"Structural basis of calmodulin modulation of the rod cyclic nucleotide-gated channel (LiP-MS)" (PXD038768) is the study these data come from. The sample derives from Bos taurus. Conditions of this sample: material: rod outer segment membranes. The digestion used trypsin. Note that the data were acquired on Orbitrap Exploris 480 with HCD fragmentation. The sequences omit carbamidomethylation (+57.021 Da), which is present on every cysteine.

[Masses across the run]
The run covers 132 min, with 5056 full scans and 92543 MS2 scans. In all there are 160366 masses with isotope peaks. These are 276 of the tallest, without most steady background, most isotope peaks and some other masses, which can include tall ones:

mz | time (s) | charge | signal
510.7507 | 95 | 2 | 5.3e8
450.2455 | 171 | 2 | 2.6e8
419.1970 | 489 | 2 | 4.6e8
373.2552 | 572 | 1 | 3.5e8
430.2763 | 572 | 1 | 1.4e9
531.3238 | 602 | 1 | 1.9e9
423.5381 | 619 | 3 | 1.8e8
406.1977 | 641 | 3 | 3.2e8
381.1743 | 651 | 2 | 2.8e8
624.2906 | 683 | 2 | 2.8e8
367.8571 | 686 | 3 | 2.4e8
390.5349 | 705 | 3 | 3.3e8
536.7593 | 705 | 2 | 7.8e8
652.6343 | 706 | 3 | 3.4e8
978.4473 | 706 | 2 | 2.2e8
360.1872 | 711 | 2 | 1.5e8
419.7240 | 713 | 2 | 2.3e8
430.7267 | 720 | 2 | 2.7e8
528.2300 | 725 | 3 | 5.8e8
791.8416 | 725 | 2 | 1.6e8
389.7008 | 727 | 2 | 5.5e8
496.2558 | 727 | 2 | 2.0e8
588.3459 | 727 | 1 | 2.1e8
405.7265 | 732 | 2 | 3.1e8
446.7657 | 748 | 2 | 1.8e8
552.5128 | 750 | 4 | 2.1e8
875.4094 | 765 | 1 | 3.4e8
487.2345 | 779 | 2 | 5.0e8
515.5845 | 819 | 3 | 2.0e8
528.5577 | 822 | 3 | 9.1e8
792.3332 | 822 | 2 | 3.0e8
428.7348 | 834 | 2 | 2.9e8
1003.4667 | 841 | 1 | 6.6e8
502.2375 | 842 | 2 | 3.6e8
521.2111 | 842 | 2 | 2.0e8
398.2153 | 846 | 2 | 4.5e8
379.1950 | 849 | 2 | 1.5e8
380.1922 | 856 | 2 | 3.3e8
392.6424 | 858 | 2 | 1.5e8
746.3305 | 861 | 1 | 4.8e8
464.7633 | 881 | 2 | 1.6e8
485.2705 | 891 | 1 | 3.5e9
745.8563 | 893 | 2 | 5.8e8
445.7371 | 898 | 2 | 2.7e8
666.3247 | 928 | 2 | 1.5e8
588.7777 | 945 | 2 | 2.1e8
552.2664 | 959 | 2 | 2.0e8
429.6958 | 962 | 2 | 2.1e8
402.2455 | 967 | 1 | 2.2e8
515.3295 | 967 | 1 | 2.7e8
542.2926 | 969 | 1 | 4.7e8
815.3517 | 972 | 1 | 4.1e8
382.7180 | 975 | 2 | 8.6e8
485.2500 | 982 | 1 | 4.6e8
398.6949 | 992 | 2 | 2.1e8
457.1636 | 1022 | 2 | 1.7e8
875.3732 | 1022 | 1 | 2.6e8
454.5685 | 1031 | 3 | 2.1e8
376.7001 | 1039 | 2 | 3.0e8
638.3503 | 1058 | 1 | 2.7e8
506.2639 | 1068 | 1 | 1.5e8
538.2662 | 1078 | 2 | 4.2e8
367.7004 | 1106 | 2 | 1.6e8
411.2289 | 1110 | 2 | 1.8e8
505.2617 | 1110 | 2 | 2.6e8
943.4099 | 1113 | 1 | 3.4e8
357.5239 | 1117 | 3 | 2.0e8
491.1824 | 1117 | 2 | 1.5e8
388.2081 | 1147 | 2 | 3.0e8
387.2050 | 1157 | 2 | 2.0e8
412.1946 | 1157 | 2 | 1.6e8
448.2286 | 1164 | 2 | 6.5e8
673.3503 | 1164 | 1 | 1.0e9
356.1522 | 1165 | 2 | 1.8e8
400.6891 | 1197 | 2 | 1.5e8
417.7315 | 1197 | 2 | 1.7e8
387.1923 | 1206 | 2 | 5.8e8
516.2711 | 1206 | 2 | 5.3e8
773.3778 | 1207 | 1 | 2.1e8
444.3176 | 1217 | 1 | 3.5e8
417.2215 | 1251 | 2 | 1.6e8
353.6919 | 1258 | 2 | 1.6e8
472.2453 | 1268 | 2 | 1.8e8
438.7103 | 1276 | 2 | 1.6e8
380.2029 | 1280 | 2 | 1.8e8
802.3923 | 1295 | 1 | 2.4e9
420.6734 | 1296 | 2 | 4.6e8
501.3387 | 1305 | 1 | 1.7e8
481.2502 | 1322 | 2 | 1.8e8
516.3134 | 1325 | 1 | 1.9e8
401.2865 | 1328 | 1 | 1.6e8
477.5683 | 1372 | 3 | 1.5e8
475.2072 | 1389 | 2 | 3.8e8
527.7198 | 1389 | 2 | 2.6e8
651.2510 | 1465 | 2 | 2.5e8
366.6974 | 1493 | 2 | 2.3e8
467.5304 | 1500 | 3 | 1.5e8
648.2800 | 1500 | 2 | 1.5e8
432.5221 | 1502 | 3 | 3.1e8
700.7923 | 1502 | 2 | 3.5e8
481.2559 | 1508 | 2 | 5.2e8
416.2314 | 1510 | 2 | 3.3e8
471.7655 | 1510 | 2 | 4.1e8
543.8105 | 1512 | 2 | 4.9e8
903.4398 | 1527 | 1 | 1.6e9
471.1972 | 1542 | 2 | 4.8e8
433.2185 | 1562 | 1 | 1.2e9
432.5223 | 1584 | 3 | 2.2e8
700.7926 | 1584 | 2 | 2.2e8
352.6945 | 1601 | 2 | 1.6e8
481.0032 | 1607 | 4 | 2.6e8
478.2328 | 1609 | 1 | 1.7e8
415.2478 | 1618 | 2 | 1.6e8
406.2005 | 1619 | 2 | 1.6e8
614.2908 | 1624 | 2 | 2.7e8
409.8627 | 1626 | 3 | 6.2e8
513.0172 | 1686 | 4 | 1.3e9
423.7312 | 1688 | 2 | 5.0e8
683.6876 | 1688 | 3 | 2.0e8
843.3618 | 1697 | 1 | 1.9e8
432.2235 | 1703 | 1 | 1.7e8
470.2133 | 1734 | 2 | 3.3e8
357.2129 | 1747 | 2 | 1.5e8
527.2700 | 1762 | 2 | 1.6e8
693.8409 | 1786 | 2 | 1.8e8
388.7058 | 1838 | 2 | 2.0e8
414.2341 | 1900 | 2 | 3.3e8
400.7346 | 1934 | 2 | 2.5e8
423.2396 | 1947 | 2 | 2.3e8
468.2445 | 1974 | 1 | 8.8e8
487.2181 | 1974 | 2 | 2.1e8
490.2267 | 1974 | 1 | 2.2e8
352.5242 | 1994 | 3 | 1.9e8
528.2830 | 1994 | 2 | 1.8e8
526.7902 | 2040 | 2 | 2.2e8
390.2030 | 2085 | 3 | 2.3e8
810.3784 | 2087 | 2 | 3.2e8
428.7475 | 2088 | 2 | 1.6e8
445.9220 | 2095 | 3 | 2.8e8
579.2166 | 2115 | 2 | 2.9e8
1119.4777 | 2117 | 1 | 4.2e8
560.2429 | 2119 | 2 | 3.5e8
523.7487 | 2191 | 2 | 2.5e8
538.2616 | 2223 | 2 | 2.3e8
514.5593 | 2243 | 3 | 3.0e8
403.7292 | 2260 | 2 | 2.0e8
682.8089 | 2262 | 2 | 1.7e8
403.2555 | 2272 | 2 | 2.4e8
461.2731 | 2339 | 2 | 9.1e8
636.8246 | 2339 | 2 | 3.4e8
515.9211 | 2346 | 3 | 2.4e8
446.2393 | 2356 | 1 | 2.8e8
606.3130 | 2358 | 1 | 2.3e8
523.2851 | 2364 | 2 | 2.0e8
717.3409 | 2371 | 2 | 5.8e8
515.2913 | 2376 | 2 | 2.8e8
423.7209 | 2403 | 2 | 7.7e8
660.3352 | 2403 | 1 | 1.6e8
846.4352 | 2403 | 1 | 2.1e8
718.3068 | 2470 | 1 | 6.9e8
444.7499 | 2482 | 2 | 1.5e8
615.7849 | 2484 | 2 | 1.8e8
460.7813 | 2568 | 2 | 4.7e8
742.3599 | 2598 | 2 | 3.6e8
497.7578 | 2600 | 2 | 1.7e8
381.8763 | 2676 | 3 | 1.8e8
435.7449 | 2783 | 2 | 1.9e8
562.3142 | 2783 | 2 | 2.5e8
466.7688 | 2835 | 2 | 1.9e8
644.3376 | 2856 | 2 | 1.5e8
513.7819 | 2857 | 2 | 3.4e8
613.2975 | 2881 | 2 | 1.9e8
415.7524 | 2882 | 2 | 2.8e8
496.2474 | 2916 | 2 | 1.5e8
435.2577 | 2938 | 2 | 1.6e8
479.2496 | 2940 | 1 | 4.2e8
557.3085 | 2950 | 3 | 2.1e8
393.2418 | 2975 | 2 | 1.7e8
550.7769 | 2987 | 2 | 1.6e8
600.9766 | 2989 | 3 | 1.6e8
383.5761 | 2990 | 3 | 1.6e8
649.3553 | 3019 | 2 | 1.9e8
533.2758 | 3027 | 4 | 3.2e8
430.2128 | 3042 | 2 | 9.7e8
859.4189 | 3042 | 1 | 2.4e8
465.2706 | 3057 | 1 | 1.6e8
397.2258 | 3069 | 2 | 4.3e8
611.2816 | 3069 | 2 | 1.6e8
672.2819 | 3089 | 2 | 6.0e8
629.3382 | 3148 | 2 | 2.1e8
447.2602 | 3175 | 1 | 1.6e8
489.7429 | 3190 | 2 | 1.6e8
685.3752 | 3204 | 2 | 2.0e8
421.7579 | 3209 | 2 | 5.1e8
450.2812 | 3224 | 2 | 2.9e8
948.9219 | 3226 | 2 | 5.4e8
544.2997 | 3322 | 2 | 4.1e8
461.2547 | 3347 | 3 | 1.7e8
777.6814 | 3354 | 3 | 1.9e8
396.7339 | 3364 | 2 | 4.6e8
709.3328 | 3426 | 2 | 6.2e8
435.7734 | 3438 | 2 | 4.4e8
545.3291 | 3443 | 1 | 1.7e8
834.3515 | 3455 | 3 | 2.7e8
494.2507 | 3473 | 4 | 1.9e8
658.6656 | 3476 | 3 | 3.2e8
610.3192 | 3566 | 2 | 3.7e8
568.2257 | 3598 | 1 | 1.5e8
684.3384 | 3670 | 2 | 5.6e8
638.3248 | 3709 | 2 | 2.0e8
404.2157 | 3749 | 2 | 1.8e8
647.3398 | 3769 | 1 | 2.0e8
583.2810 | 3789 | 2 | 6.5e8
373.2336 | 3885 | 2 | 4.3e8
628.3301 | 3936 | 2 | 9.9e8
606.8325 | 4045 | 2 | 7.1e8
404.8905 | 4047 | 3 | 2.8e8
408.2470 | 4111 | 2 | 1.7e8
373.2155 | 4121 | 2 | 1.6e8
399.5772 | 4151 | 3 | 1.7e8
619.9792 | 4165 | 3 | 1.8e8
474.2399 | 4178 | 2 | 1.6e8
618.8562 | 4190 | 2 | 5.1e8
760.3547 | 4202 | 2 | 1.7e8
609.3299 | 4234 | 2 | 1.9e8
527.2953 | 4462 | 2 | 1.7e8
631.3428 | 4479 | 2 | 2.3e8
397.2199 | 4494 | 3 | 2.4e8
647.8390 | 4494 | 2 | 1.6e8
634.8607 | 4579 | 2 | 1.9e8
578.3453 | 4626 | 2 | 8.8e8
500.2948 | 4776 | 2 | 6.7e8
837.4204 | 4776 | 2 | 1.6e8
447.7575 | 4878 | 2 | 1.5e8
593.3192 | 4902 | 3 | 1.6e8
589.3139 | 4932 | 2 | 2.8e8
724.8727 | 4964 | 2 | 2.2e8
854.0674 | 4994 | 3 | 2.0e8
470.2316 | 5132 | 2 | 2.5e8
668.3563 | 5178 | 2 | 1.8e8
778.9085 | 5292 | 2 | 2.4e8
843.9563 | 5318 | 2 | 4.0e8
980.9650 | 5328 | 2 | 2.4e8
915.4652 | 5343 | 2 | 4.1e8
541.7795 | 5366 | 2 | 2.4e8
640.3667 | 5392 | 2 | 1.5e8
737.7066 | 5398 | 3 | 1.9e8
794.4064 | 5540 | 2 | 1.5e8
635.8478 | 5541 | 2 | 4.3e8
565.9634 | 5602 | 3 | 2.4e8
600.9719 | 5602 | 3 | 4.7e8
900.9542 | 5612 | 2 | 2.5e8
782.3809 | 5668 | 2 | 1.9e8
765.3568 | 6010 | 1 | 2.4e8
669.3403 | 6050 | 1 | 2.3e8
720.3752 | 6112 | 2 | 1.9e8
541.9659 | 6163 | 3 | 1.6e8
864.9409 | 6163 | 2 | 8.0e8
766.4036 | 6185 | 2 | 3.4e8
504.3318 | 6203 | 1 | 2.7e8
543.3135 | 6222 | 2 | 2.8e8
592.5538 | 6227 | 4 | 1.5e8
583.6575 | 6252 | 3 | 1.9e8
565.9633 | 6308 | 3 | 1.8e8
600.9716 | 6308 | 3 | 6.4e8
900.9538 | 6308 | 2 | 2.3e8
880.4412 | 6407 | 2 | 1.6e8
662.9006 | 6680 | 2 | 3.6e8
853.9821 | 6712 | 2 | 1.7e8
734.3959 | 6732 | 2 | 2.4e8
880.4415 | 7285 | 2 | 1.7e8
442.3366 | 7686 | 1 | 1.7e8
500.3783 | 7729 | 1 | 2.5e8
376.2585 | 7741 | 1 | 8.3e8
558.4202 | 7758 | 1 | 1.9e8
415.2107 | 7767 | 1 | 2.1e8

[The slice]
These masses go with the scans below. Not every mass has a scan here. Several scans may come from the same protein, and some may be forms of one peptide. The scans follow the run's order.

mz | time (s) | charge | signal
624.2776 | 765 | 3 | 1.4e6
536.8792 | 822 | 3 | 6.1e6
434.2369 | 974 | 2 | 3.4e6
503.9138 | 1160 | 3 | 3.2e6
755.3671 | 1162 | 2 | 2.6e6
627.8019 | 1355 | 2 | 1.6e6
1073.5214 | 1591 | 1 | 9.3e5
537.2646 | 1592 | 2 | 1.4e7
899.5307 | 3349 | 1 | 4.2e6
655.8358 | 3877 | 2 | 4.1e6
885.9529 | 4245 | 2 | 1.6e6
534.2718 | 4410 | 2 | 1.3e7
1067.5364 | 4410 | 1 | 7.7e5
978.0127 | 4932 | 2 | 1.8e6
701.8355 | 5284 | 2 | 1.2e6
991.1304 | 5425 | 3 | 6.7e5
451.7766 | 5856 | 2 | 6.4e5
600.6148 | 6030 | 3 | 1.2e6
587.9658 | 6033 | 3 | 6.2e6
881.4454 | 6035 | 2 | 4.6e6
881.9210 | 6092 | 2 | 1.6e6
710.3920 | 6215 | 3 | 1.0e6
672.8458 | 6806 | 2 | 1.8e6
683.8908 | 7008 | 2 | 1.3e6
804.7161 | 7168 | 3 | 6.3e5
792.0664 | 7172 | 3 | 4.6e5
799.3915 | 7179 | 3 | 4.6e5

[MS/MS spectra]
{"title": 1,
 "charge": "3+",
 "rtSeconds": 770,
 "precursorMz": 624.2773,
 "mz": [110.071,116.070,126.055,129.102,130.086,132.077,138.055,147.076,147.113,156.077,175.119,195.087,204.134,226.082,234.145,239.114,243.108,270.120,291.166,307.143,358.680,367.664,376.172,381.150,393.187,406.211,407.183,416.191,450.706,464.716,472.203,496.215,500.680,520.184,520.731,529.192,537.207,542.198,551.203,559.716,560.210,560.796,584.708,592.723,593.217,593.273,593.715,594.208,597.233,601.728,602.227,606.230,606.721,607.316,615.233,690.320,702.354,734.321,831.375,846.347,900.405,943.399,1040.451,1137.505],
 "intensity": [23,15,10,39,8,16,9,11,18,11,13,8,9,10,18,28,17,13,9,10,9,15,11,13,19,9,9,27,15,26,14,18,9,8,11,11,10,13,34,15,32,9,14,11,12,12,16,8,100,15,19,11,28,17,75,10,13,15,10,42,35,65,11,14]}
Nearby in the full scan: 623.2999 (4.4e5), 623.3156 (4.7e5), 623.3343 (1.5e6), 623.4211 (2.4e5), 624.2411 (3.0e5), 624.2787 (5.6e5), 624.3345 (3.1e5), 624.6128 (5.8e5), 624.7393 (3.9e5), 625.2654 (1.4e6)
Putative peptide: THHKDDPPPPEDDENK, probability 90%
Explained peaks: 943.399 = y8, 846.347 = y7, 129.102 = y1-H2O, 239.114 = b2, 416.191 = b7^2+, 464.716 = b8^2+, 110.071 = immonium H, 496.215 = internal-HKDD, 147.113 = y1, 734.321 = b6, 367.664 = b6^2+, 1137.505 = y10, 472.203 = y8^2+, 1040.451 = y9, 520.731 = y9^2+, 376.172 = b3, 831.375 = b7, 407.183 = b7-H2O^2+, 130.086 = y1-NH3

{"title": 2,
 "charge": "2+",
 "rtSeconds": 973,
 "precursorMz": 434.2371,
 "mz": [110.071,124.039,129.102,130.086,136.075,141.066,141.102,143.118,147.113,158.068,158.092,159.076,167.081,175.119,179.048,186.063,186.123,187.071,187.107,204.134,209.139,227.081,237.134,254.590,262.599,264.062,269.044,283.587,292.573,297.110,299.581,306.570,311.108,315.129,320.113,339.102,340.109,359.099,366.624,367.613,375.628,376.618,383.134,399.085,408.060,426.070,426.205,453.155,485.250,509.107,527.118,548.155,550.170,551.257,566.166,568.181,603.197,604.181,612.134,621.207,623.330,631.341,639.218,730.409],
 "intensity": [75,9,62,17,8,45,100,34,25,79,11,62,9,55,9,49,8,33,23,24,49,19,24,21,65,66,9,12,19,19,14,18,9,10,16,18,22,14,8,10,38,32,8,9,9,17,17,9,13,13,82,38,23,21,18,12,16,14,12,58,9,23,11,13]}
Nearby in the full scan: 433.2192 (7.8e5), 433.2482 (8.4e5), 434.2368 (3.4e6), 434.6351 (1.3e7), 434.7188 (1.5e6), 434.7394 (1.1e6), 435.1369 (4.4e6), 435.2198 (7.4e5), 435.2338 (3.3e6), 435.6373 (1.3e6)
Putative peptide: HVAENLGK, probability 99%
Explained peaks: 110.071 = immonium H, 129.102 = y1-H2O, 209.139 = a2, 147.113 = y1, 237.134 = b2, 204.134 = y2, 187.107 = y2-NH3, 631.341 = y6, 551.257 = b5, 130.086 = y1-NH3, 730.409 = y7, 186.123 = y2-H2O

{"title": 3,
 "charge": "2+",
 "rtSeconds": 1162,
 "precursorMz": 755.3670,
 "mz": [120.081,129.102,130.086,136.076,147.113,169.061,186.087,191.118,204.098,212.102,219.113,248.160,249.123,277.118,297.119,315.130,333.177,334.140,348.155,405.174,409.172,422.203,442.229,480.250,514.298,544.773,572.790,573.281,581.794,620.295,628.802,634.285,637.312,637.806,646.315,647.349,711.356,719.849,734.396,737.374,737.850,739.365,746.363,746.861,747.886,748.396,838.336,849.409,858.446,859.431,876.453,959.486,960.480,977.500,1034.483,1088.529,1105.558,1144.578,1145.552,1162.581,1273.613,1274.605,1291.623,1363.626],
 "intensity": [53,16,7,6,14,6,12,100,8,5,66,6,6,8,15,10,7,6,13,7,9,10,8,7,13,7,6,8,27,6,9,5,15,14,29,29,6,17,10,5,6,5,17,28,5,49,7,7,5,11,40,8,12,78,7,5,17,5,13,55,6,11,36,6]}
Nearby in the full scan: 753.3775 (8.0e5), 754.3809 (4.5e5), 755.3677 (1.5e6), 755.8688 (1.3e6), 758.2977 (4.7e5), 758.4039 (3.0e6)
Putative peptide: AFEGQTQTGTRGEK, probability 99%
Explained peaks: 191.118 = a2, 977.500 = y9, 219.113 = b2, 1162.581 = y11, 120.081 = immonium F, 748.396 = y7, 876.453 = y8, 1291.623 = y12, 646.315 = y12^2+, 647.349 = y6, 746.861 = precursor-NH3^2+, 581.794 = y11^2+, 746.363 = precursor-H2O^2+, 1105.558 = y10, 719.849 = y13^2+, 129.102 = y1-H2O, 637.312 = y12-H2O^2+, 297.119 = internal-EGQ-H2O, 147.113 = y1, 637.806 = y12-NH3^2+, 1145.552 = y11-NH3, 348.155 = b3, 186.087 = internal-GQ, 960.480 = y9-NH3, 1274.605 = y12-NH3, 859.431 = y8-NH3, 315.130 = internal-EGQ, 277.118 = internal-FE, 959.486 = y9-H2O, 573.281 = y11-NH3^2+, 130.086 = y1-NH3, 480.250 = y9-H2O^2+, 405.174 = b4, 544.773 = y10-NH3^2+, 333.177 = y3, 334.140 = internal-FEG, 1273.613 = y12-H2O, 249.123 = internal-FE-CO, 1363.626 = b13, 572.790 = y11-H2O^2+, 1088.529 = y10-NH3, 1144.578 = y11-H2O, 634.285 = b6, 858.446 = y8-H2O

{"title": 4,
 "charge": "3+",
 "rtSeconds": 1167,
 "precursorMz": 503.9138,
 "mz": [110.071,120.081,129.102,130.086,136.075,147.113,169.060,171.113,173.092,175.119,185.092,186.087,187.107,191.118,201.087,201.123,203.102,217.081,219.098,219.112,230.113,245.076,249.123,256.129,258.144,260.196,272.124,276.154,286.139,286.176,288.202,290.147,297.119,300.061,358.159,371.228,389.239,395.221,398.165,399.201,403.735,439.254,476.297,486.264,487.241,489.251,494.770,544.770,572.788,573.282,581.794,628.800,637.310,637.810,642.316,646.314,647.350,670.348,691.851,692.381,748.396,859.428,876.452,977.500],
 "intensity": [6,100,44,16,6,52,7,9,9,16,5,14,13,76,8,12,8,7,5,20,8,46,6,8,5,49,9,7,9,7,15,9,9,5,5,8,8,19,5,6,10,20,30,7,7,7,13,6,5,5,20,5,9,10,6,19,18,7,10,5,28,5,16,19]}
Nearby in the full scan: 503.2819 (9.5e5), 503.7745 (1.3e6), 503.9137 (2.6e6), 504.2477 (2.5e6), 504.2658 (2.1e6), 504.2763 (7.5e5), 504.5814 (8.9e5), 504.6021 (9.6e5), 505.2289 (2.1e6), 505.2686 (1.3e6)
Same neutral mass as scan 3, in a different charge state and at about the same time. The peaks in common include scan 3's b2, y1, y6, y7, y8, y9, y11^2+ and y12^2+.
Putative peptide: AFEGQTQTGTRGEK, probability 99%
Explained peaks: 120.081 = immonium F, 191.118 = a2, 147.113 = y1, 129.102 = y1-H2O, 748.396 = y7, 581.794 = y11^2+, 219.112 = b2, 977.500 = y9, 646.314 = y12^2+, 647.350 = y6, 130.086 = y1-NH3, 876.452 = y8, 186.087 = internal-GQ, 637.810 = y12-H2O^2+ isotope, 637.310 = y12-H2O^2+, 230.113 = internal-QT, 489.251 = y9^2+, 276.154 = y2, 544.770 = y10-NH3^2+, 859.428 = y8-NH3, 573.282 = y11-NH3^2+, 258.144 = y2-H2O, 572.788 = y11-H2O^2+

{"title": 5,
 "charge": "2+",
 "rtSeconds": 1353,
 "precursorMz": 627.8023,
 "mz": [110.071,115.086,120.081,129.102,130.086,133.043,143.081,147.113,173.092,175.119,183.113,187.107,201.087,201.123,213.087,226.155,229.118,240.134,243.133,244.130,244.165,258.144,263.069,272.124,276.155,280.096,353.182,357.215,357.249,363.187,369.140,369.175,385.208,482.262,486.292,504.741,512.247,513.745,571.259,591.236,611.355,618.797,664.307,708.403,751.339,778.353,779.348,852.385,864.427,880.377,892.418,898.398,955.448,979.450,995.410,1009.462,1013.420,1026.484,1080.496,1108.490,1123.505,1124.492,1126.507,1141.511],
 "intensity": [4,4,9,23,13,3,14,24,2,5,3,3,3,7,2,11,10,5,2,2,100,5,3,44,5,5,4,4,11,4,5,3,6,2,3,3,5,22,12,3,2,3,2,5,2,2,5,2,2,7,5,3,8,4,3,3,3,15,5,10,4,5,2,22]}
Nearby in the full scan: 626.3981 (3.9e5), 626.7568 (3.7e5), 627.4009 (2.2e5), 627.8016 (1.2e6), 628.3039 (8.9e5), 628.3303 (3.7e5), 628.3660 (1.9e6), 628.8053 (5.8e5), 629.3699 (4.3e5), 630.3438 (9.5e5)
Putative peptide: IDAGSRYESEK, probability 99%
Explained peaks: 147.113 = y1, 129.102 = y1-H2O, 513.745 = y9^2+, 1141.511 = y10, 1026.484 = y9, 130.086 = y1-NH3, 571.259 = y10^2+, 229.118 = b2, 1108.490 = b10, 955.448 = y8, 201.123 = a2, 1080.496 = a10, 892.418 = b8, 1124.492 = y10-NH3, 258.144 = y2-H2O, 276.155 = y2, 979.450 = b9, 363.187 = y3, 1123.505 = y10-H2O, 618.797 = precursor-H2O^2+, 1009.462 = y9-NH3, 504.741 = y9-H2O^2+

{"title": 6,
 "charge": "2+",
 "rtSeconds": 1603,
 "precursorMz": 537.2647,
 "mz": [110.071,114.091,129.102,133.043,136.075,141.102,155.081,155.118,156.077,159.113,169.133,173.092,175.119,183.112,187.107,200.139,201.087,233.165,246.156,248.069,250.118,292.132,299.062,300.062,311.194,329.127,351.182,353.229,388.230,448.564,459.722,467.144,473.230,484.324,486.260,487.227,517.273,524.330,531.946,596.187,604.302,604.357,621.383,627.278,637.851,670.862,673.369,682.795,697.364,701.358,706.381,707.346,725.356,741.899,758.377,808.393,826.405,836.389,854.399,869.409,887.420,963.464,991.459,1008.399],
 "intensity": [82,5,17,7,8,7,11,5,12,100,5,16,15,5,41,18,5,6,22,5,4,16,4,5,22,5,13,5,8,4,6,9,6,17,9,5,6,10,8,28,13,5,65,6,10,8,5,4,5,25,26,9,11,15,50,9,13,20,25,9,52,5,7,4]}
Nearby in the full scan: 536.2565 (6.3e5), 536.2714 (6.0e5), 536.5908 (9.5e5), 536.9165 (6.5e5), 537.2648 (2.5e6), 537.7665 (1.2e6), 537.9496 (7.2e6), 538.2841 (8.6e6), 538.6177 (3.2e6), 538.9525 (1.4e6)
Putative peptide: SVEGPSENVR, probability 99%
Explained peaks: 159.113 = a2, 887.420 = y8, 758.377 = y7, 187.107 = b2, 701.358 = y6, 175.119 = y1, 351.182 = y6^2+, 604.302 = y5, 869.409 = y8-H2O, 388.230 = y3, 517.273 = y4

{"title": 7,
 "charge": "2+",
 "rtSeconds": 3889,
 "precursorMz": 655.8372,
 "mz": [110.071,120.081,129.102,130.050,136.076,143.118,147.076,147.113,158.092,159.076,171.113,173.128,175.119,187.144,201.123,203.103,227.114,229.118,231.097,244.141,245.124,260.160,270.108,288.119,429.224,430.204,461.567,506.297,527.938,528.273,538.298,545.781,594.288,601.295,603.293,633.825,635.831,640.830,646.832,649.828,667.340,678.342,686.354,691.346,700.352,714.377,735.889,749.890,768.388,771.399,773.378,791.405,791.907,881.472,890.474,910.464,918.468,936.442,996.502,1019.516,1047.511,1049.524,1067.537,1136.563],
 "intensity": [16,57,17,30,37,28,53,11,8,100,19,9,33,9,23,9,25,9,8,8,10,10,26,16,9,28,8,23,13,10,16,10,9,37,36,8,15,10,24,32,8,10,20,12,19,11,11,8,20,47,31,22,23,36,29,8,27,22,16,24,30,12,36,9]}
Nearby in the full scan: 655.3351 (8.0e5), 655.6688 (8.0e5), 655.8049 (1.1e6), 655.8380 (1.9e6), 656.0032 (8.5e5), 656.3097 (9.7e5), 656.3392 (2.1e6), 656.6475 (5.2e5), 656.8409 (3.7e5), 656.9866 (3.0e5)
Putative peptide: SRADLTEYLSR, probability 99%
Explained peaks: 136.076 = immonium Y, 1067.537 = y9, 881.472 = y7, 175.119 = y1, 773.378 = b7, 430.204 = b4, 227.114 = b2-NH3, 646.832 = precursor-H2O^2+, 936.442 = b8, 768.388 = y6, 996.502 = y8, 538.298 = y4, 1049.524 = b9, 245.124 = y2-NH3, 1136.563 = b10, 158.092 = y1-NH3, 667.340 = y5, 244.141 = b2

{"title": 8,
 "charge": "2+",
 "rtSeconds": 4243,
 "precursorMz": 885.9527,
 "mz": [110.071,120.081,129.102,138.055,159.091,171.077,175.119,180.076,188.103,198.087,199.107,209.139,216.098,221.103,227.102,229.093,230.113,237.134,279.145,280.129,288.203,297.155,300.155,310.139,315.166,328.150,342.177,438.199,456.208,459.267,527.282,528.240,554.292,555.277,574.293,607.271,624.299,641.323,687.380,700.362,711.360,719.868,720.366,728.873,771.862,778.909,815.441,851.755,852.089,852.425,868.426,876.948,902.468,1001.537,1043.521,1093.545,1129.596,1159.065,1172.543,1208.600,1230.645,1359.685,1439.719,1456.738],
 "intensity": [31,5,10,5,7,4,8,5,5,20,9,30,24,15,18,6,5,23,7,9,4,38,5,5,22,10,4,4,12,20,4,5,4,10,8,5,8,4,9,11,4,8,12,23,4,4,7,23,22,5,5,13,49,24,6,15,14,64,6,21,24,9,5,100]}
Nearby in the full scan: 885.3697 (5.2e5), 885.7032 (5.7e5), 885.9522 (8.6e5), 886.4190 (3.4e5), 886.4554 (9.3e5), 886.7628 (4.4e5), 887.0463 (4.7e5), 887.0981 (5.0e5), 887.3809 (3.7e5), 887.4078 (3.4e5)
Putative peptide: QSVPETQVSQLDNGLR, probability 99%
Explained peaks: 1456.738 = y13, 902.468 = y8, 297.155 = b3-H2O, 216.098 = b2, 1230.645 = y11, 1001.537 = y9, 728.873 = y13^2+, 315.166 = b3, 459.267 = y4, 198.087 = b2-H2O, 227.102 = internal-PE, 1129.596 = y10, 876.948 = precursor-H2O^2+, 456.208 = internal-PETQ, 720.366 = y13-NH3^2+, 328.150 = internal-PET, 555.277 = internal-PETQV, 687.380 = y6, 1359.685 = y12, 199.107 = internal-PE-CO, 175.119 = y1, 624.299 = b6-H2O, 719.868 = y13-H2O^2+, 574.293 = y5, 815.441 = y7, 188.103 = a2, 1439.719 = y13-NH3, 230.113 = internal-TQ, 310.139 = internal-PET-H2O, 288.203 = y2

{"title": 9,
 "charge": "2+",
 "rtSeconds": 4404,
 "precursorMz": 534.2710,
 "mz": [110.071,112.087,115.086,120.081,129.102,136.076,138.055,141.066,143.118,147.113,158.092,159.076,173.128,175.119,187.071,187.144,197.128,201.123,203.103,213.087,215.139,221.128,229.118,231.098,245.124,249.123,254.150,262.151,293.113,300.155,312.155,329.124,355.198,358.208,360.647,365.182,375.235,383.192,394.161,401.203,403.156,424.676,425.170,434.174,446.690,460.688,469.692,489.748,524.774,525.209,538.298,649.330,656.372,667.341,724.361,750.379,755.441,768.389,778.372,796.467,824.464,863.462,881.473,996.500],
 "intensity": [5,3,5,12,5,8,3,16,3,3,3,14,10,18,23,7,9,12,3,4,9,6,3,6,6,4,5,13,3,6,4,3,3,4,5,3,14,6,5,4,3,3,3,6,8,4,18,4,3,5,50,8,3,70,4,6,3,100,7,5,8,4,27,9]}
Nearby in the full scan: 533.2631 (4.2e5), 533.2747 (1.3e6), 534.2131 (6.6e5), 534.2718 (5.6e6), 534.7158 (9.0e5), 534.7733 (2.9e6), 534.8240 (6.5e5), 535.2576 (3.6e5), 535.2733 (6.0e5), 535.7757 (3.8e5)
Against scan 7, this peptide measures about 243.13 Da lighter. The peaks in common include scan 7's y1, y4, y5, y6, y7 and y8. Shifted by that mass: scan 7's b4 to 187.071 (b2 here).
Putative peptide: ADLTEYLSR, probability 99%
Explained peaks: 768.389 = y6, 667.341 = y5, 538.298 = y4, 881.473 = y7, 187.071 = b2, 175.119 = y1, 375.235 = y3, 159.076 = a2, 262.151 = y2, 201.123 = internal-LS, 173.128 = internal-LS-CO, 215.139 = internal-LT, 197.128 = internal-LT-H2O, 996.500 = y8, 136.076 = immonium Y, 649.330 = y5-H2O, 187.144 = internal-LT-CO, 231.098 = internal-TE, 245.124 = y2-NH3, 383.192 = b4-H2O, 300.155 = b3, 750.379 = y6-H2O, 394.161 = internal-TEY, 863.462 = y7-H2O, 358.208 = y3-NH3, 401.203 = b4, 213.087 = internal-TE-H2O, 489.748 = y8-H2O^2+, 203.103 = internal-TE-CO, 293.113 = internal-EY, 158.092 = y1-NH3, 229.118 = internal-DL, 112.087 = immonium R-NH3

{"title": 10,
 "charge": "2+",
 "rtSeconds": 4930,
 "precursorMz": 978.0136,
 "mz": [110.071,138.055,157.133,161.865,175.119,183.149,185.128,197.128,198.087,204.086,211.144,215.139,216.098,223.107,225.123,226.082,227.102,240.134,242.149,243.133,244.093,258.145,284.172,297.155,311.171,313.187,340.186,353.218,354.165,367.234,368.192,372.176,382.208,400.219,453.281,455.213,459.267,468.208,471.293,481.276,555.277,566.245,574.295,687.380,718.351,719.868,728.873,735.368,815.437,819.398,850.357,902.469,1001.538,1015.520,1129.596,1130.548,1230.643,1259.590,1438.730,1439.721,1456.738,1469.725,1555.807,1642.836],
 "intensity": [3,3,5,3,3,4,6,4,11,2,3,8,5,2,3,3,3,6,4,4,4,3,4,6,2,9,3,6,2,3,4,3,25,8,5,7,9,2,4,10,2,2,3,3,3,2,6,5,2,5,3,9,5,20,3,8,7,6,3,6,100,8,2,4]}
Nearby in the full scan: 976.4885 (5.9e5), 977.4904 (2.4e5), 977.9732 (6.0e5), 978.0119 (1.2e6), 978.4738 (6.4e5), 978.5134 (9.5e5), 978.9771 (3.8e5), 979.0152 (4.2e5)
Compared with scan 8, the neutral mass is about 184.12 Da heavier. Recurring here: that scan's y6, y7, y8, y9, y10, y11, y13 and y13^2+. Shifted by that mass: scan 8's b2 to 400.219 (b4 here).
Putative peptide: ALQSVPETQVSQLDNGLR, probability 99%
Explained peaks: 1456.738 = y13, 382.208 = b4-H2O, 198.087 = internal-QS-H2O, 481.276 = b5-H2O, 459.267 = y4, 313.187 = b3, 902.469 = y8, 400.219 = b4, 1230.643 = y11, 185.128 = b2, 728.873 = y13^2+, 1439.721 = y13-NH3, 157.133 = a2, 1001.538 = y9, 216.098 = internal-QS, 197.128 = internal-VP, 1642.836 = y15, 242.149 = internal-LQ, 1129.596 = y10, 1438.730 = y13-H2O, 175.119 = y1, 227.102 = internal-PE, 574.295 = y5, 687.380 = y6, 1555.807 = y14, 555.277 = internal-PETQV, 719.868 = y13-H2O^2+, 815.437 = y7

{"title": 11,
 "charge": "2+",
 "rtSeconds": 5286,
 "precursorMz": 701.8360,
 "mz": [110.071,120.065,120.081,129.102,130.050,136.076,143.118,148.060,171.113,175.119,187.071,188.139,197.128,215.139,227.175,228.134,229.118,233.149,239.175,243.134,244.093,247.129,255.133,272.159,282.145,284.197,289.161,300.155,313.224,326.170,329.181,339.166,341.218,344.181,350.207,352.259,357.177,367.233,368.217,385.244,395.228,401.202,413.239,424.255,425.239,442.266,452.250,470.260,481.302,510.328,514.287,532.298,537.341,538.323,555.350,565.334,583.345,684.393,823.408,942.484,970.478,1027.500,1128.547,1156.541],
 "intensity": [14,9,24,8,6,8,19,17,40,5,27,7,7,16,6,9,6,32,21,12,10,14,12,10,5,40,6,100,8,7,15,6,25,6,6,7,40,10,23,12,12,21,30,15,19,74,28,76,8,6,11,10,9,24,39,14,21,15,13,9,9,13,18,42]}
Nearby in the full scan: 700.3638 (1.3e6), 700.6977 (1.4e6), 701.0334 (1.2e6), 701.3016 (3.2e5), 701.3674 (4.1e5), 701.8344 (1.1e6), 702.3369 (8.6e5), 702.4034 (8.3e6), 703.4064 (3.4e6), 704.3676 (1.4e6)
Putative peptide: IREYFGGFGEVE, probability 90%
Explained peaks: 1156.541 = b10, 120.081 = immonium F, 1128.547 = a10, 148.060 = y1, 247.129 = y2, 823.408 = b7, 1027.500 = b9, 942.484 = a8, 970.478 = b8, 136.076 = immonium Y, 229.118 = y2-H2O, 130.050 = y1-H2O

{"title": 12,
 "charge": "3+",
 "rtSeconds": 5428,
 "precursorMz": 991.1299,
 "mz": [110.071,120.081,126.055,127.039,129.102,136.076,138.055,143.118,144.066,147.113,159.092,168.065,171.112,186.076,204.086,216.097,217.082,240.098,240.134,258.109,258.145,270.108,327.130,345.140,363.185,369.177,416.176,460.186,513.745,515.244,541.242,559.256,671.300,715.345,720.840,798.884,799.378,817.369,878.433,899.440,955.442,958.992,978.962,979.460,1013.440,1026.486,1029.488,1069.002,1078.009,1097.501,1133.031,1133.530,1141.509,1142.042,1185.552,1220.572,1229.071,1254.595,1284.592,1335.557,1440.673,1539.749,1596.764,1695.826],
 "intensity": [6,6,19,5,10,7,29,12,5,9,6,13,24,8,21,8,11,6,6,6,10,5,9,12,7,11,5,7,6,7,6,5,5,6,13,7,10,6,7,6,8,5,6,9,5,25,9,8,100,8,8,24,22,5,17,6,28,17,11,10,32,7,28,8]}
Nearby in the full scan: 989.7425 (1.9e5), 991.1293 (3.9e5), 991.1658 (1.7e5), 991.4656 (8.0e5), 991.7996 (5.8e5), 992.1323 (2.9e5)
Relative to scan 5, this peptide measures about 1716.78 Da heavier. Shared peaks include that scan's y1, y3, y8, y9, y9^2+ and y10.
Putative peptide: VASEQSSQPTCTVGVWIDAGSRYESEK, probability 99%
Explained peaks: 1078.009 = y19^2+, 1440.673 = y12, 1229.071 = y22^2+, 1596.764 = y14, 1026.486 = y9, 171.112 = b2, 1133.530 = y20-NH3^2+, 1141.509 = y10, 1185.552 = y21^2+, 1254.595 = y11, 720.840 = y12^2+, 345.140 = internal-SEQ, 143.118 = a2, 217.082 = internal-SE, 1284.592 = y23-NH3^2+, 369.177 = b4-H2O, 129.102 = y1-H2O, 258.145 = b3, 327.130 = internal-SEQ-H2O, 147.113 = y1, 979.460 = y17^2+ isotope, 1029.488 = y18^2+, 1133.031 = y20-H2O^2+, 216.097 = internal-QS, 1695.826 = y15, 955.442 = y8, 1069.002 = y19-H2O^2+, 136.076 = immonium Y, 460.186 = internal-PTCT, 515.244 = b5, 798.884 = y14^2+, 363.185 = y3, 1539.749 = y13, 817.369 = b8, 978.962 = y17^2+, 240.098 = internal-EQ-H2O, 258.109 = internal-EQ, 240.134 = b3-H2O, 513.745 = y9^2+, 159.092 = immonium W, 1142.042 = y20^2+, 559.256 = internal-PTCTV, 416.176 = internal-ASEQ, 671.300 = b7-H2O

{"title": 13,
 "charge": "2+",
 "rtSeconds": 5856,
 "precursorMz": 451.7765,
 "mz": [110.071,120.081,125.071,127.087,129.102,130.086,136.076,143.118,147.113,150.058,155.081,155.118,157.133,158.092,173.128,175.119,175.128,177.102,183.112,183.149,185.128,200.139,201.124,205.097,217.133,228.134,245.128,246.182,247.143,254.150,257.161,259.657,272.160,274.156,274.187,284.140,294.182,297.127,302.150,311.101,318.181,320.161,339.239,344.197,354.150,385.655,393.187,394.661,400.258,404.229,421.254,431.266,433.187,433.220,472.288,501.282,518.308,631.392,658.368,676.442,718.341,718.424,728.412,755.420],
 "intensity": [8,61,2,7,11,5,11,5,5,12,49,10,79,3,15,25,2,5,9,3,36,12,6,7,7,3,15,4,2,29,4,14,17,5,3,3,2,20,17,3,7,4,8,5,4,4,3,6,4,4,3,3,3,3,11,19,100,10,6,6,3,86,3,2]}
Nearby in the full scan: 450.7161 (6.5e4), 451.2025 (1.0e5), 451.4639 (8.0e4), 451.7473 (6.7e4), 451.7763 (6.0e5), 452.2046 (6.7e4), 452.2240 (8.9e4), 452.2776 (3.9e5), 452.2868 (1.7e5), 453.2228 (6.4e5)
Putative peptide: ALSIPFVR, probability 99%
Explained peaks: 518.308 = y4, 718.424 = y6, 157.133 = a2, 120.081 = immonium F, 185.128 = b2, 254.150 = b3-H2O, 175.119 = y1, 501.282 = y4-NH3, 272.160 = b3, 173.128 = internal-LS-CO, 245.128 = internal-PF, 259.657 = y4^2+, 631.392 = y5, 183.112 = internal-LS-H2O, 217.133 = internal-PF-CO, 201.124 = internal-LS, 344.197 = internal-PFV, 404.229 = y3-NH3, 257.161 = y2-NH3, 421.254 = y3, 158.092 = y1-NH3, 274.187 = y2, 247.143 = internal-FV

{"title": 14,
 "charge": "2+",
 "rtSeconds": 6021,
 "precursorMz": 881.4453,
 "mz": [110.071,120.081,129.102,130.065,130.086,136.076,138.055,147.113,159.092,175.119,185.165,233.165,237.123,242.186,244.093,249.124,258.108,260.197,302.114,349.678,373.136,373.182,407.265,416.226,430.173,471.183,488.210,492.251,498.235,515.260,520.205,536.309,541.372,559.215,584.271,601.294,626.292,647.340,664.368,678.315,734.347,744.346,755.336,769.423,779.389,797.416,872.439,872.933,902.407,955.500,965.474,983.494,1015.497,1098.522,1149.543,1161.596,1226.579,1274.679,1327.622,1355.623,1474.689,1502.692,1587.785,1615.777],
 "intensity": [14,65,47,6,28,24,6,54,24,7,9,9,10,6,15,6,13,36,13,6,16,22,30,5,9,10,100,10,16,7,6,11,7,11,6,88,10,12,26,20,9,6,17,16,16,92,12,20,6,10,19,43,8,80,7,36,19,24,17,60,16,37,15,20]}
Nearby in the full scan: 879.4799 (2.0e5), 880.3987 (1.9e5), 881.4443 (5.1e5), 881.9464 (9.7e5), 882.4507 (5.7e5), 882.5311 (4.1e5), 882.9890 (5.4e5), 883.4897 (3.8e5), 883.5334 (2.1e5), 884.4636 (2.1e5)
Putative peptide: RTDDIPVWDQEFLK, probability 99%
Explained peaks: 488.210 = b4, 797.416 = b7, 601.294 = b5, 1098.522 = b9, 120.081 = immonium F, 1355.623 = b11, 147.113 = y1, 129.102 = y1-H2O, 983.494 = b8, 1502.692 = b12, 260.197 = y2, 1161.596 = y9, 407.265 = y3, 130.086 = y1-NH3, 664.368 = y5, 1274.679 = y10, 159.092 = immonium W, 373.182 = b3, 1615.777 = b13, 678.315 = b11^2+, 872.933 = precursor-NH3^2+, 965.474 = y7, 1226.579 = b10, 755.336 = internal-PVWDQE, 1327.622 = a11, 1474.689 = a12, 498.235 = internal-PVWD, 779.389 = y6, 769.423 = a7, 373.136 = internal-DQE, 244.093 = internal-DQ, 1587.785 = a13, 302.114 = internal-WD, 258.108 = internal-QE, 647.340 = y5-NH3, 872.439 = precursor-H2O^2+, 559.215 = internal-WDQE, 536.309 = y4, 626.292 = internal-PVWDQ, 955.500 = a8, 492.251 = b8^2+, 471.183 = b4-NH3, 430.173 = internal-WDQ, 242.186 = y2-H2O, 584.271 = b5-NH3, 520.205 = internal-DQEF

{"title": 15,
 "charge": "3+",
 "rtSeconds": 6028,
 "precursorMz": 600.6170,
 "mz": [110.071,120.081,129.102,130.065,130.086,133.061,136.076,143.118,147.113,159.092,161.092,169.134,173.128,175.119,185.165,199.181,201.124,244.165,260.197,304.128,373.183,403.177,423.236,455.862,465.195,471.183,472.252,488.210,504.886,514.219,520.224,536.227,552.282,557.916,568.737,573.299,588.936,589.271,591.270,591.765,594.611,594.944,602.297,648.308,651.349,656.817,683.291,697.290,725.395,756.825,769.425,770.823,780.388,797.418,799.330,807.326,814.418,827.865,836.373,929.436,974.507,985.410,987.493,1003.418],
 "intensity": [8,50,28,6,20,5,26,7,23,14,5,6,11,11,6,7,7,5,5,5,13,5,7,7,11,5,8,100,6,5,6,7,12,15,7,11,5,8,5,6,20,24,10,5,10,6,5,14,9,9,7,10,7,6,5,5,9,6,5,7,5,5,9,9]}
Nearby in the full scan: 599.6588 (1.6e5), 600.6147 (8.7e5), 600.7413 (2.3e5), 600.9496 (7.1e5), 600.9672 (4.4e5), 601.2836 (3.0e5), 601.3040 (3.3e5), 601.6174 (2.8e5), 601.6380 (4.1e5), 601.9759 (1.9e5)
Putative peptide: RTDDIPVWDQEFLK and a potassium ion in place of a proton (+37.956 Da), position not fixed by the fragments, probability 40%
Explained peaks: 488.210 = b4, 120.081 = immonium F, 129.102 = y1-H2O, 594.944 = precursor-NH3^3+, 147.113 = y1, 594.611 = precursor-H2O^3+, 130.086 = y1-NH3, 697.290 = b11^2+, 159.092 = immonium W, 373.183 = b3, 770.823 = b12^2+, 1003.418 = y7, 780.388 = b7-NH3, 769.425 = a7, 797.418 = b7, 591.765 = y9-NH3^2+, 656.817 = y10^2+, 985.410 = y7-H2O, 591.270 = y9-H2O^2+, 648.308 = y10-NH3^2+, 799.330 = y6-H2O, 260.197 = y2, 471.183 = b4-NH3

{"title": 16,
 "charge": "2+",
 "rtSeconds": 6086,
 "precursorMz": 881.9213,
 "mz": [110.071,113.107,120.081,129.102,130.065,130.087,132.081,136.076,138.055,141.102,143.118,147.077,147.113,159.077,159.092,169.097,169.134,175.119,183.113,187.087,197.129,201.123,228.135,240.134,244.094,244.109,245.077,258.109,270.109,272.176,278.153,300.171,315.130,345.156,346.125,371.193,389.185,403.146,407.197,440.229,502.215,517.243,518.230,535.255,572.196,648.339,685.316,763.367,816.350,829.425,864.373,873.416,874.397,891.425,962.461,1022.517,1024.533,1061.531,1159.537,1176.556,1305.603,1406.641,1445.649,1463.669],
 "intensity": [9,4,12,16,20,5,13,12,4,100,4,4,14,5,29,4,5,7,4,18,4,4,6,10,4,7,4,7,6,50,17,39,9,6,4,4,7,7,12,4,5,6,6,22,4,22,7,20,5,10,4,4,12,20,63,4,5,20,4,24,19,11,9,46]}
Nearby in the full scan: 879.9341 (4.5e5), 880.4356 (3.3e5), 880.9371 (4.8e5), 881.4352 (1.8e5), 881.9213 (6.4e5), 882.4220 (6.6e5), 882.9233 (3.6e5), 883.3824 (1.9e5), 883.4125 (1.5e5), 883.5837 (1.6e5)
Putative peptide: LWGTEDVAQDIQEMK, probability 99%
Explained peaks: 962.461 = y8, 272.176 = a2, 1463.669 = y13, 300.171 = b2, 159.092 = immonium W, 1176.556 = y10, 648.339 = y5, 535.255 = y4, 891.425 = y7, 1061.531 = y9, 763.367 = y6, 1305.603 = y11, 278.153 = y2, 129.102 = y1-H2O, 147.113 = y1, 407.197 = y3, 874.397 = y7-NH3, 1406.641 = y12, 315.130 = internal-AQD, 1445.649 = y13-H2O, 389.185 = y3-H2O, 244.109 = internal-WG, 403.146 = internal-GTED, 258.109 = internal-QE, 518.230 = y4-NH3, 517.243 = y4-H2O, 345.156 = internal-WGT, 159.077 = internal-GT, 130.087 = y1-NH3, 245.077 = internal-ED, 346.125 = internal-TED, 244.094 = internal-QD, 371.193 = internal-IQE, 440.229 = b4-H2O, 1159.537 = y10-NH3

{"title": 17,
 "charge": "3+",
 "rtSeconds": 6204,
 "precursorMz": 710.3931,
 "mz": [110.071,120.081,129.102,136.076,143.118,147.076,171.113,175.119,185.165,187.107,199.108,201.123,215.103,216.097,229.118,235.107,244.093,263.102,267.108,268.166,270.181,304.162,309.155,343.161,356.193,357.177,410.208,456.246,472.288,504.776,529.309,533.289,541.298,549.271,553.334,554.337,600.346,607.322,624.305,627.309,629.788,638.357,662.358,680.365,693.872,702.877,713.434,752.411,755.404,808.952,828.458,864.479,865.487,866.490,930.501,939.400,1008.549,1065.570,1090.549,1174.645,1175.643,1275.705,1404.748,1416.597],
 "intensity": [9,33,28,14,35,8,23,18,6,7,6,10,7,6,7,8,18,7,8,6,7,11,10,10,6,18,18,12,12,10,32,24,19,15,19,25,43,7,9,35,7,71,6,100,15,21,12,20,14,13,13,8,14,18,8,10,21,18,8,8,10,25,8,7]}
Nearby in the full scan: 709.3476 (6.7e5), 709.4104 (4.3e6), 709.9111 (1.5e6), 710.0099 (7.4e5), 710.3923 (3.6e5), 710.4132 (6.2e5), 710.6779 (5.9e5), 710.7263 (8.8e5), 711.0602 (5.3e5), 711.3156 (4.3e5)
Putative peptide: GLVDQLVEPLGPGVKPPEER, probability 99%
Explained peaks: 638.357 = y12^2+, 627.309 = y5, 143.118 = a2, 1275.705 = b13, 533.289 = y10^2+, 171.113 = b2, 702.877 = y13^2+, 1008.549 = y9, 752.411 = y14^2+, 175.119 = y1, 1065.570 = y10, 357.177 = internal-DQL, 693.872 = y13-H2O^2+, 755.404 = y6, 808.952 = y15^2+, 456.246 = y8^2+, 304.162 = y2, 504.776 = y9^2+, 343.161 = internal-VDQ, 930.501 = y17^2+, 1404.748 = y13, 270.181 = b3, 268.166 = internal-PLG

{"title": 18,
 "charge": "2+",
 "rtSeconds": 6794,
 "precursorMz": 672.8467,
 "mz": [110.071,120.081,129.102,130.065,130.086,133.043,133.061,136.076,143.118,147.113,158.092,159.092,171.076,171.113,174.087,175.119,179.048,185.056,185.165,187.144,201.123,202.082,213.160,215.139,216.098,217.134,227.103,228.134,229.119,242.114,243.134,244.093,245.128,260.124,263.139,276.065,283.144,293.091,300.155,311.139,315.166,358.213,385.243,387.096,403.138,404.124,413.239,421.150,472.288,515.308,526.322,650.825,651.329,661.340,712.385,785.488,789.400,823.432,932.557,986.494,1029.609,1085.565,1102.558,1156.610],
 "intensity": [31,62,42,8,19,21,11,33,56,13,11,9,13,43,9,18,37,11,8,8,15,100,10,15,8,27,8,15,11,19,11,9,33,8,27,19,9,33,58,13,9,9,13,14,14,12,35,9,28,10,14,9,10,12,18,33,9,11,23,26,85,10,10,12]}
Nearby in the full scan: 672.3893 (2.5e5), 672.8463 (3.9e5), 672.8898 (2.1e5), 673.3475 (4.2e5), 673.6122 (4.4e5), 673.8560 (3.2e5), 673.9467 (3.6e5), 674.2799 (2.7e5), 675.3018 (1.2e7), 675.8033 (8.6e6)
Putative peptide: AVELLADIVQNC, probability 99%
Explained peaks: 300.155 = b3, 143.118 = a2, 171.113 = b2, 179.048 = y1, 413.239 = b4, 293.091 = y2, 133.043 = immonium C(cam), 276.065 = y2-NH3, 712.385 = b7, 526.322 = b5, 403.138 = y3-H2O, 385.243 = a4, 404.124 = y3-NH3, 421.150 = y3

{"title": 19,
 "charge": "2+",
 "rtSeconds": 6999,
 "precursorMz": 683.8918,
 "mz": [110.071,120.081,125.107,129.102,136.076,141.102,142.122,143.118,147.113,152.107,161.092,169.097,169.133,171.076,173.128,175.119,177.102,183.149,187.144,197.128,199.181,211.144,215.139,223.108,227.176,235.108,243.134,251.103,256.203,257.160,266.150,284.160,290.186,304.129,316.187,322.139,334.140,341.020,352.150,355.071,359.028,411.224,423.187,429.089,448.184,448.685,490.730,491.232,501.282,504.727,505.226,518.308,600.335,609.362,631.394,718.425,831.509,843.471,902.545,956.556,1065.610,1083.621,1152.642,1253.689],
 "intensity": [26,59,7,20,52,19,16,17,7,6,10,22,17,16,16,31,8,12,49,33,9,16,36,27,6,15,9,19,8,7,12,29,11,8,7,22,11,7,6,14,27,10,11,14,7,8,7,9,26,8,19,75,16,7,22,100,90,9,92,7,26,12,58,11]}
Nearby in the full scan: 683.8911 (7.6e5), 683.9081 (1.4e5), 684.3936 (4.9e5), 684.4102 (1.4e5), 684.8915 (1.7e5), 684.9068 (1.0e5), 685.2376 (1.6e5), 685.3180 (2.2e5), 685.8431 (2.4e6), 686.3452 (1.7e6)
Compared with scan 13, this peptide measures about 464.23 Da heavier. The peaks in common include that scan's y1, y4, y5 and y6.
Putative peptide: LTSYALSIPFVR, probability 99%
Explained peaks: 718.425 = y6, 902.545 = y8, 831.509 = y7, 518.308 = y4, 120.081 = immonium F, 1152.642 = y10, 136.076 = immonium Y, 187.144 = a2, 215.139 = b2, 197.128 = b2-H2O, 175.119 = y1, 284.160 = b3-H2O, 223.108 = internal-SY-CO, 1065.610 = y9, 501.282 = y4-NH3, 631.394 = y5, 322.139 = internal-SYA, 251.103 = internal-SY, 211.144 = internal-IP, 235.108 = internal-YA, 183.149 = internal-IP-CO, 334.140 = internal-TSY-H2O, 1253.689 = y11, 423.187 = internal-TSYA, 304.129 = internal-SYA-H2O, 257.160 = y2-NH3, 352.150 = internal-TSY

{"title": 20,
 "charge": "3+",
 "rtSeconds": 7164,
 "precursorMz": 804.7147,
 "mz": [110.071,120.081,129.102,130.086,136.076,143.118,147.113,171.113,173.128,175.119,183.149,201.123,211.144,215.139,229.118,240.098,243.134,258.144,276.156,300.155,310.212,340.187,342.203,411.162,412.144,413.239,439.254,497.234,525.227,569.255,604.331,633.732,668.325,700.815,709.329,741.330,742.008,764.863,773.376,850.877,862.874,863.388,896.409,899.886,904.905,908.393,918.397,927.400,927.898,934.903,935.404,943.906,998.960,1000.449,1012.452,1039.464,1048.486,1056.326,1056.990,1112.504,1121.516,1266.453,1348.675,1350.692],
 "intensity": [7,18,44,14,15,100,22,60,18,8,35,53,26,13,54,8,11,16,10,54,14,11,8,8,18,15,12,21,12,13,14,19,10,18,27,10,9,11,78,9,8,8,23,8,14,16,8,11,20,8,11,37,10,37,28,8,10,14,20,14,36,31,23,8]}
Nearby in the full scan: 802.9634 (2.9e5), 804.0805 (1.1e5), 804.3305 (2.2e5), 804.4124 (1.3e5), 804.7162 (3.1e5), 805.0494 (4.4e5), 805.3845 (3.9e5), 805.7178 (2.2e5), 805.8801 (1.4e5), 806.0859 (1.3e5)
Putative peptide: AVELLADIVQNCSLEDSQIEK plus a calcium ion in place of two protons (+37.947 Da), site not determined, probability 40%
Explained peaks: 143.118 = a2, 171.113 = b2, 300.155 = b3, 129.102 = y1-H2O, 1000.449 = y17^2+, 943.906 = y16^2+, 1121.516 = y19^2+, 147.113 = y1, 1056.990 = y18^2+, 258.144 = y2-H2O, 908.393 = y15^2+, 413.239 = b4, 130.086 = y1-NH3, 604.331 = y5, 1112.504 = y19-H2O^2+, 935.404 = y16-NH3^2+, 1048.486 = y18-NH3^2+, 276.156 = y2, 850.877 = y14^2+, 934.903 = y16-H2O^2+, 342.203 = internal-VEL

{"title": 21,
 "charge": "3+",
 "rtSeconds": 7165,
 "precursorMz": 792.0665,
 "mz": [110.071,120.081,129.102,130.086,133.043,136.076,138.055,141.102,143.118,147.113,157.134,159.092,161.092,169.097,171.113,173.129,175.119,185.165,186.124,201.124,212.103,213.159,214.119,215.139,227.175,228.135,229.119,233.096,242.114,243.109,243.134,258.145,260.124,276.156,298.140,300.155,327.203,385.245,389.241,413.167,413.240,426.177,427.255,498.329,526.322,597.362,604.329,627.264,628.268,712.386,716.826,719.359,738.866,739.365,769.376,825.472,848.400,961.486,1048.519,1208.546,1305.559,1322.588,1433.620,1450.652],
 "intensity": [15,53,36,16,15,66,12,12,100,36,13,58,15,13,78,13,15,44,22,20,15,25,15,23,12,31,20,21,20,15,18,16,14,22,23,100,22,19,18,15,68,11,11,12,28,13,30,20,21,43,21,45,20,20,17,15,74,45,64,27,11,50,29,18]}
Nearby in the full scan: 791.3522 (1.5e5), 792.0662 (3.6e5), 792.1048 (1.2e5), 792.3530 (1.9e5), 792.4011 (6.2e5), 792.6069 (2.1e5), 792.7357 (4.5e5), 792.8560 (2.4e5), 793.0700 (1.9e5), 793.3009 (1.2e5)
Relative to scan 18, this peptide measures about 1029.50 Da heavier. The peaks in common include that scan's b2, b3, b4, b5 and b7. Shifted by that mass: scan 18's y1 to 1208.546 (y10 here), y2 to 1322.588 (y11 here), y3 to 1450.652 (y12 here).
Putative peptide: AVELLADIVQNCSLEDSQIEK, probability 99%
Explained peaks: 300.155 = b3, 143.118 = a2, 171.113 = b2, 848.400 = y7, 413.240 = b4, 1048.519 = y9, 1322.588 = y11, 719.359 = y6, 961.486 = y8, 185.165 = internal-IV-CO, 712.386 = b7, 129.102 = y1-H2O, 147.113 = y1, 228.135 = internal-VQ, 604.329 = y5, 1433.620 = y12-NH3, 526.322 = b5, 1208.546 = y10, 213.159 = internal-IV, 215.139 = internal-EL-CO, 276.156 = y2, 716.826 = y12-H2O^2+, 229.119 = internal-VE, 201.124 = internal-SL, 385.245 = a4, 1450.652 = y12, 243.134 = internal-EL, 389.241 = y3, 130.086 = y1-NH3, 258.145 = y2-H2O, 133.043 = immonium C(cam), 825.472 = b8, 243.109 = internal-QN, 173.129 = internal-SL-CO, 597.362 = b6, 498.329 = a5, 227.175 = internal-LL, 427.255 = internal-ELLA, 1305.559 = y11-NH3

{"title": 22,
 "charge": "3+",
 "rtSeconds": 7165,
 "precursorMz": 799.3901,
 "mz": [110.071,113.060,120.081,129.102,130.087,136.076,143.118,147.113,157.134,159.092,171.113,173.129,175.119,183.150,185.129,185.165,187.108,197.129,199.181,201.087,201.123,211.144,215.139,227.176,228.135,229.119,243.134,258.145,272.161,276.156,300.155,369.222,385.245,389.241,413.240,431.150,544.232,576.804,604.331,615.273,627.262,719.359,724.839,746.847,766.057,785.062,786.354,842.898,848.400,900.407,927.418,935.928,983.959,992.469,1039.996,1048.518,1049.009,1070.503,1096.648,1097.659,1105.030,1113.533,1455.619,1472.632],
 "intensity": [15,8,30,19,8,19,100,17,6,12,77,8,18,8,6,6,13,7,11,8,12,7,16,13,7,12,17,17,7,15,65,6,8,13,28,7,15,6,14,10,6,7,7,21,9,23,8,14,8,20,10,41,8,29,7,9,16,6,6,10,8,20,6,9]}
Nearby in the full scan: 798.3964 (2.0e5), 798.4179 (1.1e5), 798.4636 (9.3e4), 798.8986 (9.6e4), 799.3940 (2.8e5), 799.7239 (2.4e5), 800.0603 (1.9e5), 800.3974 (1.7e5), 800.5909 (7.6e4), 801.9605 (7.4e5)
Relative to scan 21, this peptide measures about 21.97 Da heavier. The peaks in common include scan 21's b2, b3, b4, y1, y2, y3, y5 and y6. Moved by the same mass: scan 21's y9 to 1070.503, y12 to 1472.632.
Putative peptide: AVELLADIVQNCSLEDSQIEK with a sodium ion in place of a proton (+21.982 Da); the site is not settled, probability 90%
Explained peaks: 143.118 = a2, 171.113 = b2, 300.155 = b3, 935.928 = y16^2+, 992.469 = y17^2+, 413.240 = b4, 900.407 = y15^2+, 1113.533 = y19^2+, 129.102 = y1-H2O, 258.145 = y2-H2O, 243.134 = internal-EL, 147.113 = y1, 1049.009 = y18^2+, 215.139 = internal-EL-CO, 276.156 = y2, 842.898 = y14^2+, 604.331 = y5, 389.241 = y3, 227.176 = internal-LL, 201.123 = internal-SL, 229.119 = internal-VE, 199.181 = internal-LL-CO, 927.418 = y16-NH3^2+, 1472.632 = y12, 173.129 = internal-SL-CO, 786.354 = y13^2+, 983.959 = y17-NH3^2+, 1105.030 = y19-NH3^2+, 130.087 = y1-NH3, 385.245 = a4, 228.135 = internal-VQ, 272.161 = a3, 719.359 = y6, 1070.503 = y9, 157.134 = internal-LA-CO, 185.129 = internal-LA

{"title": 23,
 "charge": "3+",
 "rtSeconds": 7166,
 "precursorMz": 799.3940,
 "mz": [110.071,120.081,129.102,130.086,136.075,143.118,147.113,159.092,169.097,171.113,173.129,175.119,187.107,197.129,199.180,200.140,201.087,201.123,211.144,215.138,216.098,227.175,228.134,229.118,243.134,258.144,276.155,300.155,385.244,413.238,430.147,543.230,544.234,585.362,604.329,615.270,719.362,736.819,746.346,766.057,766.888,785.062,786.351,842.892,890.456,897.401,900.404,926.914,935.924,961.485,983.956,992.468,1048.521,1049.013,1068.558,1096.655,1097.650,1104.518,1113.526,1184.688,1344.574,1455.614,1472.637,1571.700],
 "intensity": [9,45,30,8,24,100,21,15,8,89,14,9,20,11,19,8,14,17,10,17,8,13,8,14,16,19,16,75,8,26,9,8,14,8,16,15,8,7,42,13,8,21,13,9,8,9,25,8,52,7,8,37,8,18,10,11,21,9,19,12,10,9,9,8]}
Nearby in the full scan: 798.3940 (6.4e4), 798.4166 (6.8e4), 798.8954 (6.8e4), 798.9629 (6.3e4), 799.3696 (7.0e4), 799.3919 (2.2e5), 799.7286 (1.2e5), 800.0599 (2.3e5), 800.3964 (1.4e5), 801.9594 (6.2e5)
The same neutral mass and time as scan 22, whose y12, y13^2+, y14^2+, y15^2+, y16^2+, y17^2+, y18^2+ and y19^2+ recur. So this is probably the same peptide, although on its own this scan gives no match.
Putative peptide: no confident match

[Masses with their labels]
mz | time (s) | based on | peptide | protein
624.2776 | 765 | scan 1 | THHKDDPPPPEDDENK | SKP1
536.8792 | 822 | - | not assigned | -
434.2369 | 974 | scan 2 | HVAENLGK | HADHA
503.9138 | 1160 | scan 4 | AFEGQTQTGTRGEK | SLC2A3
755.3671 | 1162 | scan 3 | AFEGQTQTGTRGEK | SLC2A3
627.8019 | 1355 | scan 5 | IDAGSRYESEK | UQCRC1
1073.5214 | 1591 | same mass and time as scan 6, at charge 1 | SVEGPSENVR | UQCRC1
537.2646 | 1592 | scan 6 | SVEGPSENVR | UQCRC1
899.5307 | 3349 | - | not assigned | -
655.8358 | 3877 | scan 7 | SRADLTEYLSR | UQCRC1
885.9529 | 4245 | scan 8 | QSVPETQVSQLDNGLR | UQCRC1
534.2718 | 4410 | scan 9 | ADLTEYLSR | UQCRC1
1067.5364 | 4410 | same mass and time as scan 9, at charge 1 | ADLTEYLSR | UQCRC1
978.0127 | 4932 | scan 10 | ALQSVPETQVSQLDNGLR | UQCRC1
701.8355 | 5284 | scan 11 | IREYFGGFGEVE | HNRNPD
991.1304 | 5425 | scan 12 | VASEQSSQPTCTVGVWIDAGSRYESEK | UQCRC1
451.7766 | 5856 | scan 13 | ALSIPFVR | HADHA
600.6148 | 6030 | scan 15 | RTDDIPVWDQEFLK with a potassium ion in place of a proton (+37.956 Da) (unlocalised) (only a guess) | SKP1, if the peptide is right
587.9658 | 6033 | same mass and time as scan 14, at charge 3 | RTDDIPVWDQEFLK | SKP1
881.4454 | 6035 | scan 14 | RTDDIPVWDQEFLK | SKP1
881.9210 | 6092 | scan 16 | LWGTEDVAQDIQEMK | SLC2A3
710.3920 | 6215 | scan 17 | GLVDQLVEPLGPGVKPPEER | HADHA
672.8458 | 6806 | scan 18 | AVELLADIVQNC | UQCRC1
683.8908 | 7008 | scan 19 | LTSYALSIPFVR | HADHA
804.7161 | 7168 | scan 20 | AVELLADIVQNCSLEDSQIEK, carrying a calcium ion in place of two protons (+37.947 Da) at an undetermined site (only a guess) | UQCRC1, if the peptide is right
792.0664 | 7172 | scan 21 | AVELLADIVQNCSLEDSQIEK | UQCRC1
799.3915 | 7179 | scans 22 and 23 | AVELLADIVQNCSLEDSQIEK, carrying a sodium ion in place of a proton (+21.982 Da) at an undetermined site | UQCRC1

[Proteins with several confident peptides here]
- Scans 1 and 14: 2 peptides of S-phase kinase-associated protein 1 (SKP1, Q3ZCF3). These scans cover residues 63-78 and 81-94 of its 163 residues. Scan 15 may belong here too.
- Scans 2, 13, 17 and 19: 4 peptides of enoyl-CoA hydratase (HADHA, A0A3Q1NDR1). These scans cover residues 224-243, 276-287 and 605-612 of its 770 residues.
- Scans 3, 4 and 16: 2 peptides of Solute carrier family 2, facilitated glucose transporter member 3 (SLC2A3, P58352). These scans cover residues 229-243 and 464-477 of its 494 residues.
- Scans 5, 6, 7, 8, 9, 10, 12, 18, 21 and 22: 9 peptides of Cytochrome b-c1 complex subunit 1, mitochondrial (UQCRC1, P31800). These scans cover residues 41-85, 143-163, 200-209 and 212-222 of its 480 residues. Scan 20 may belong here too.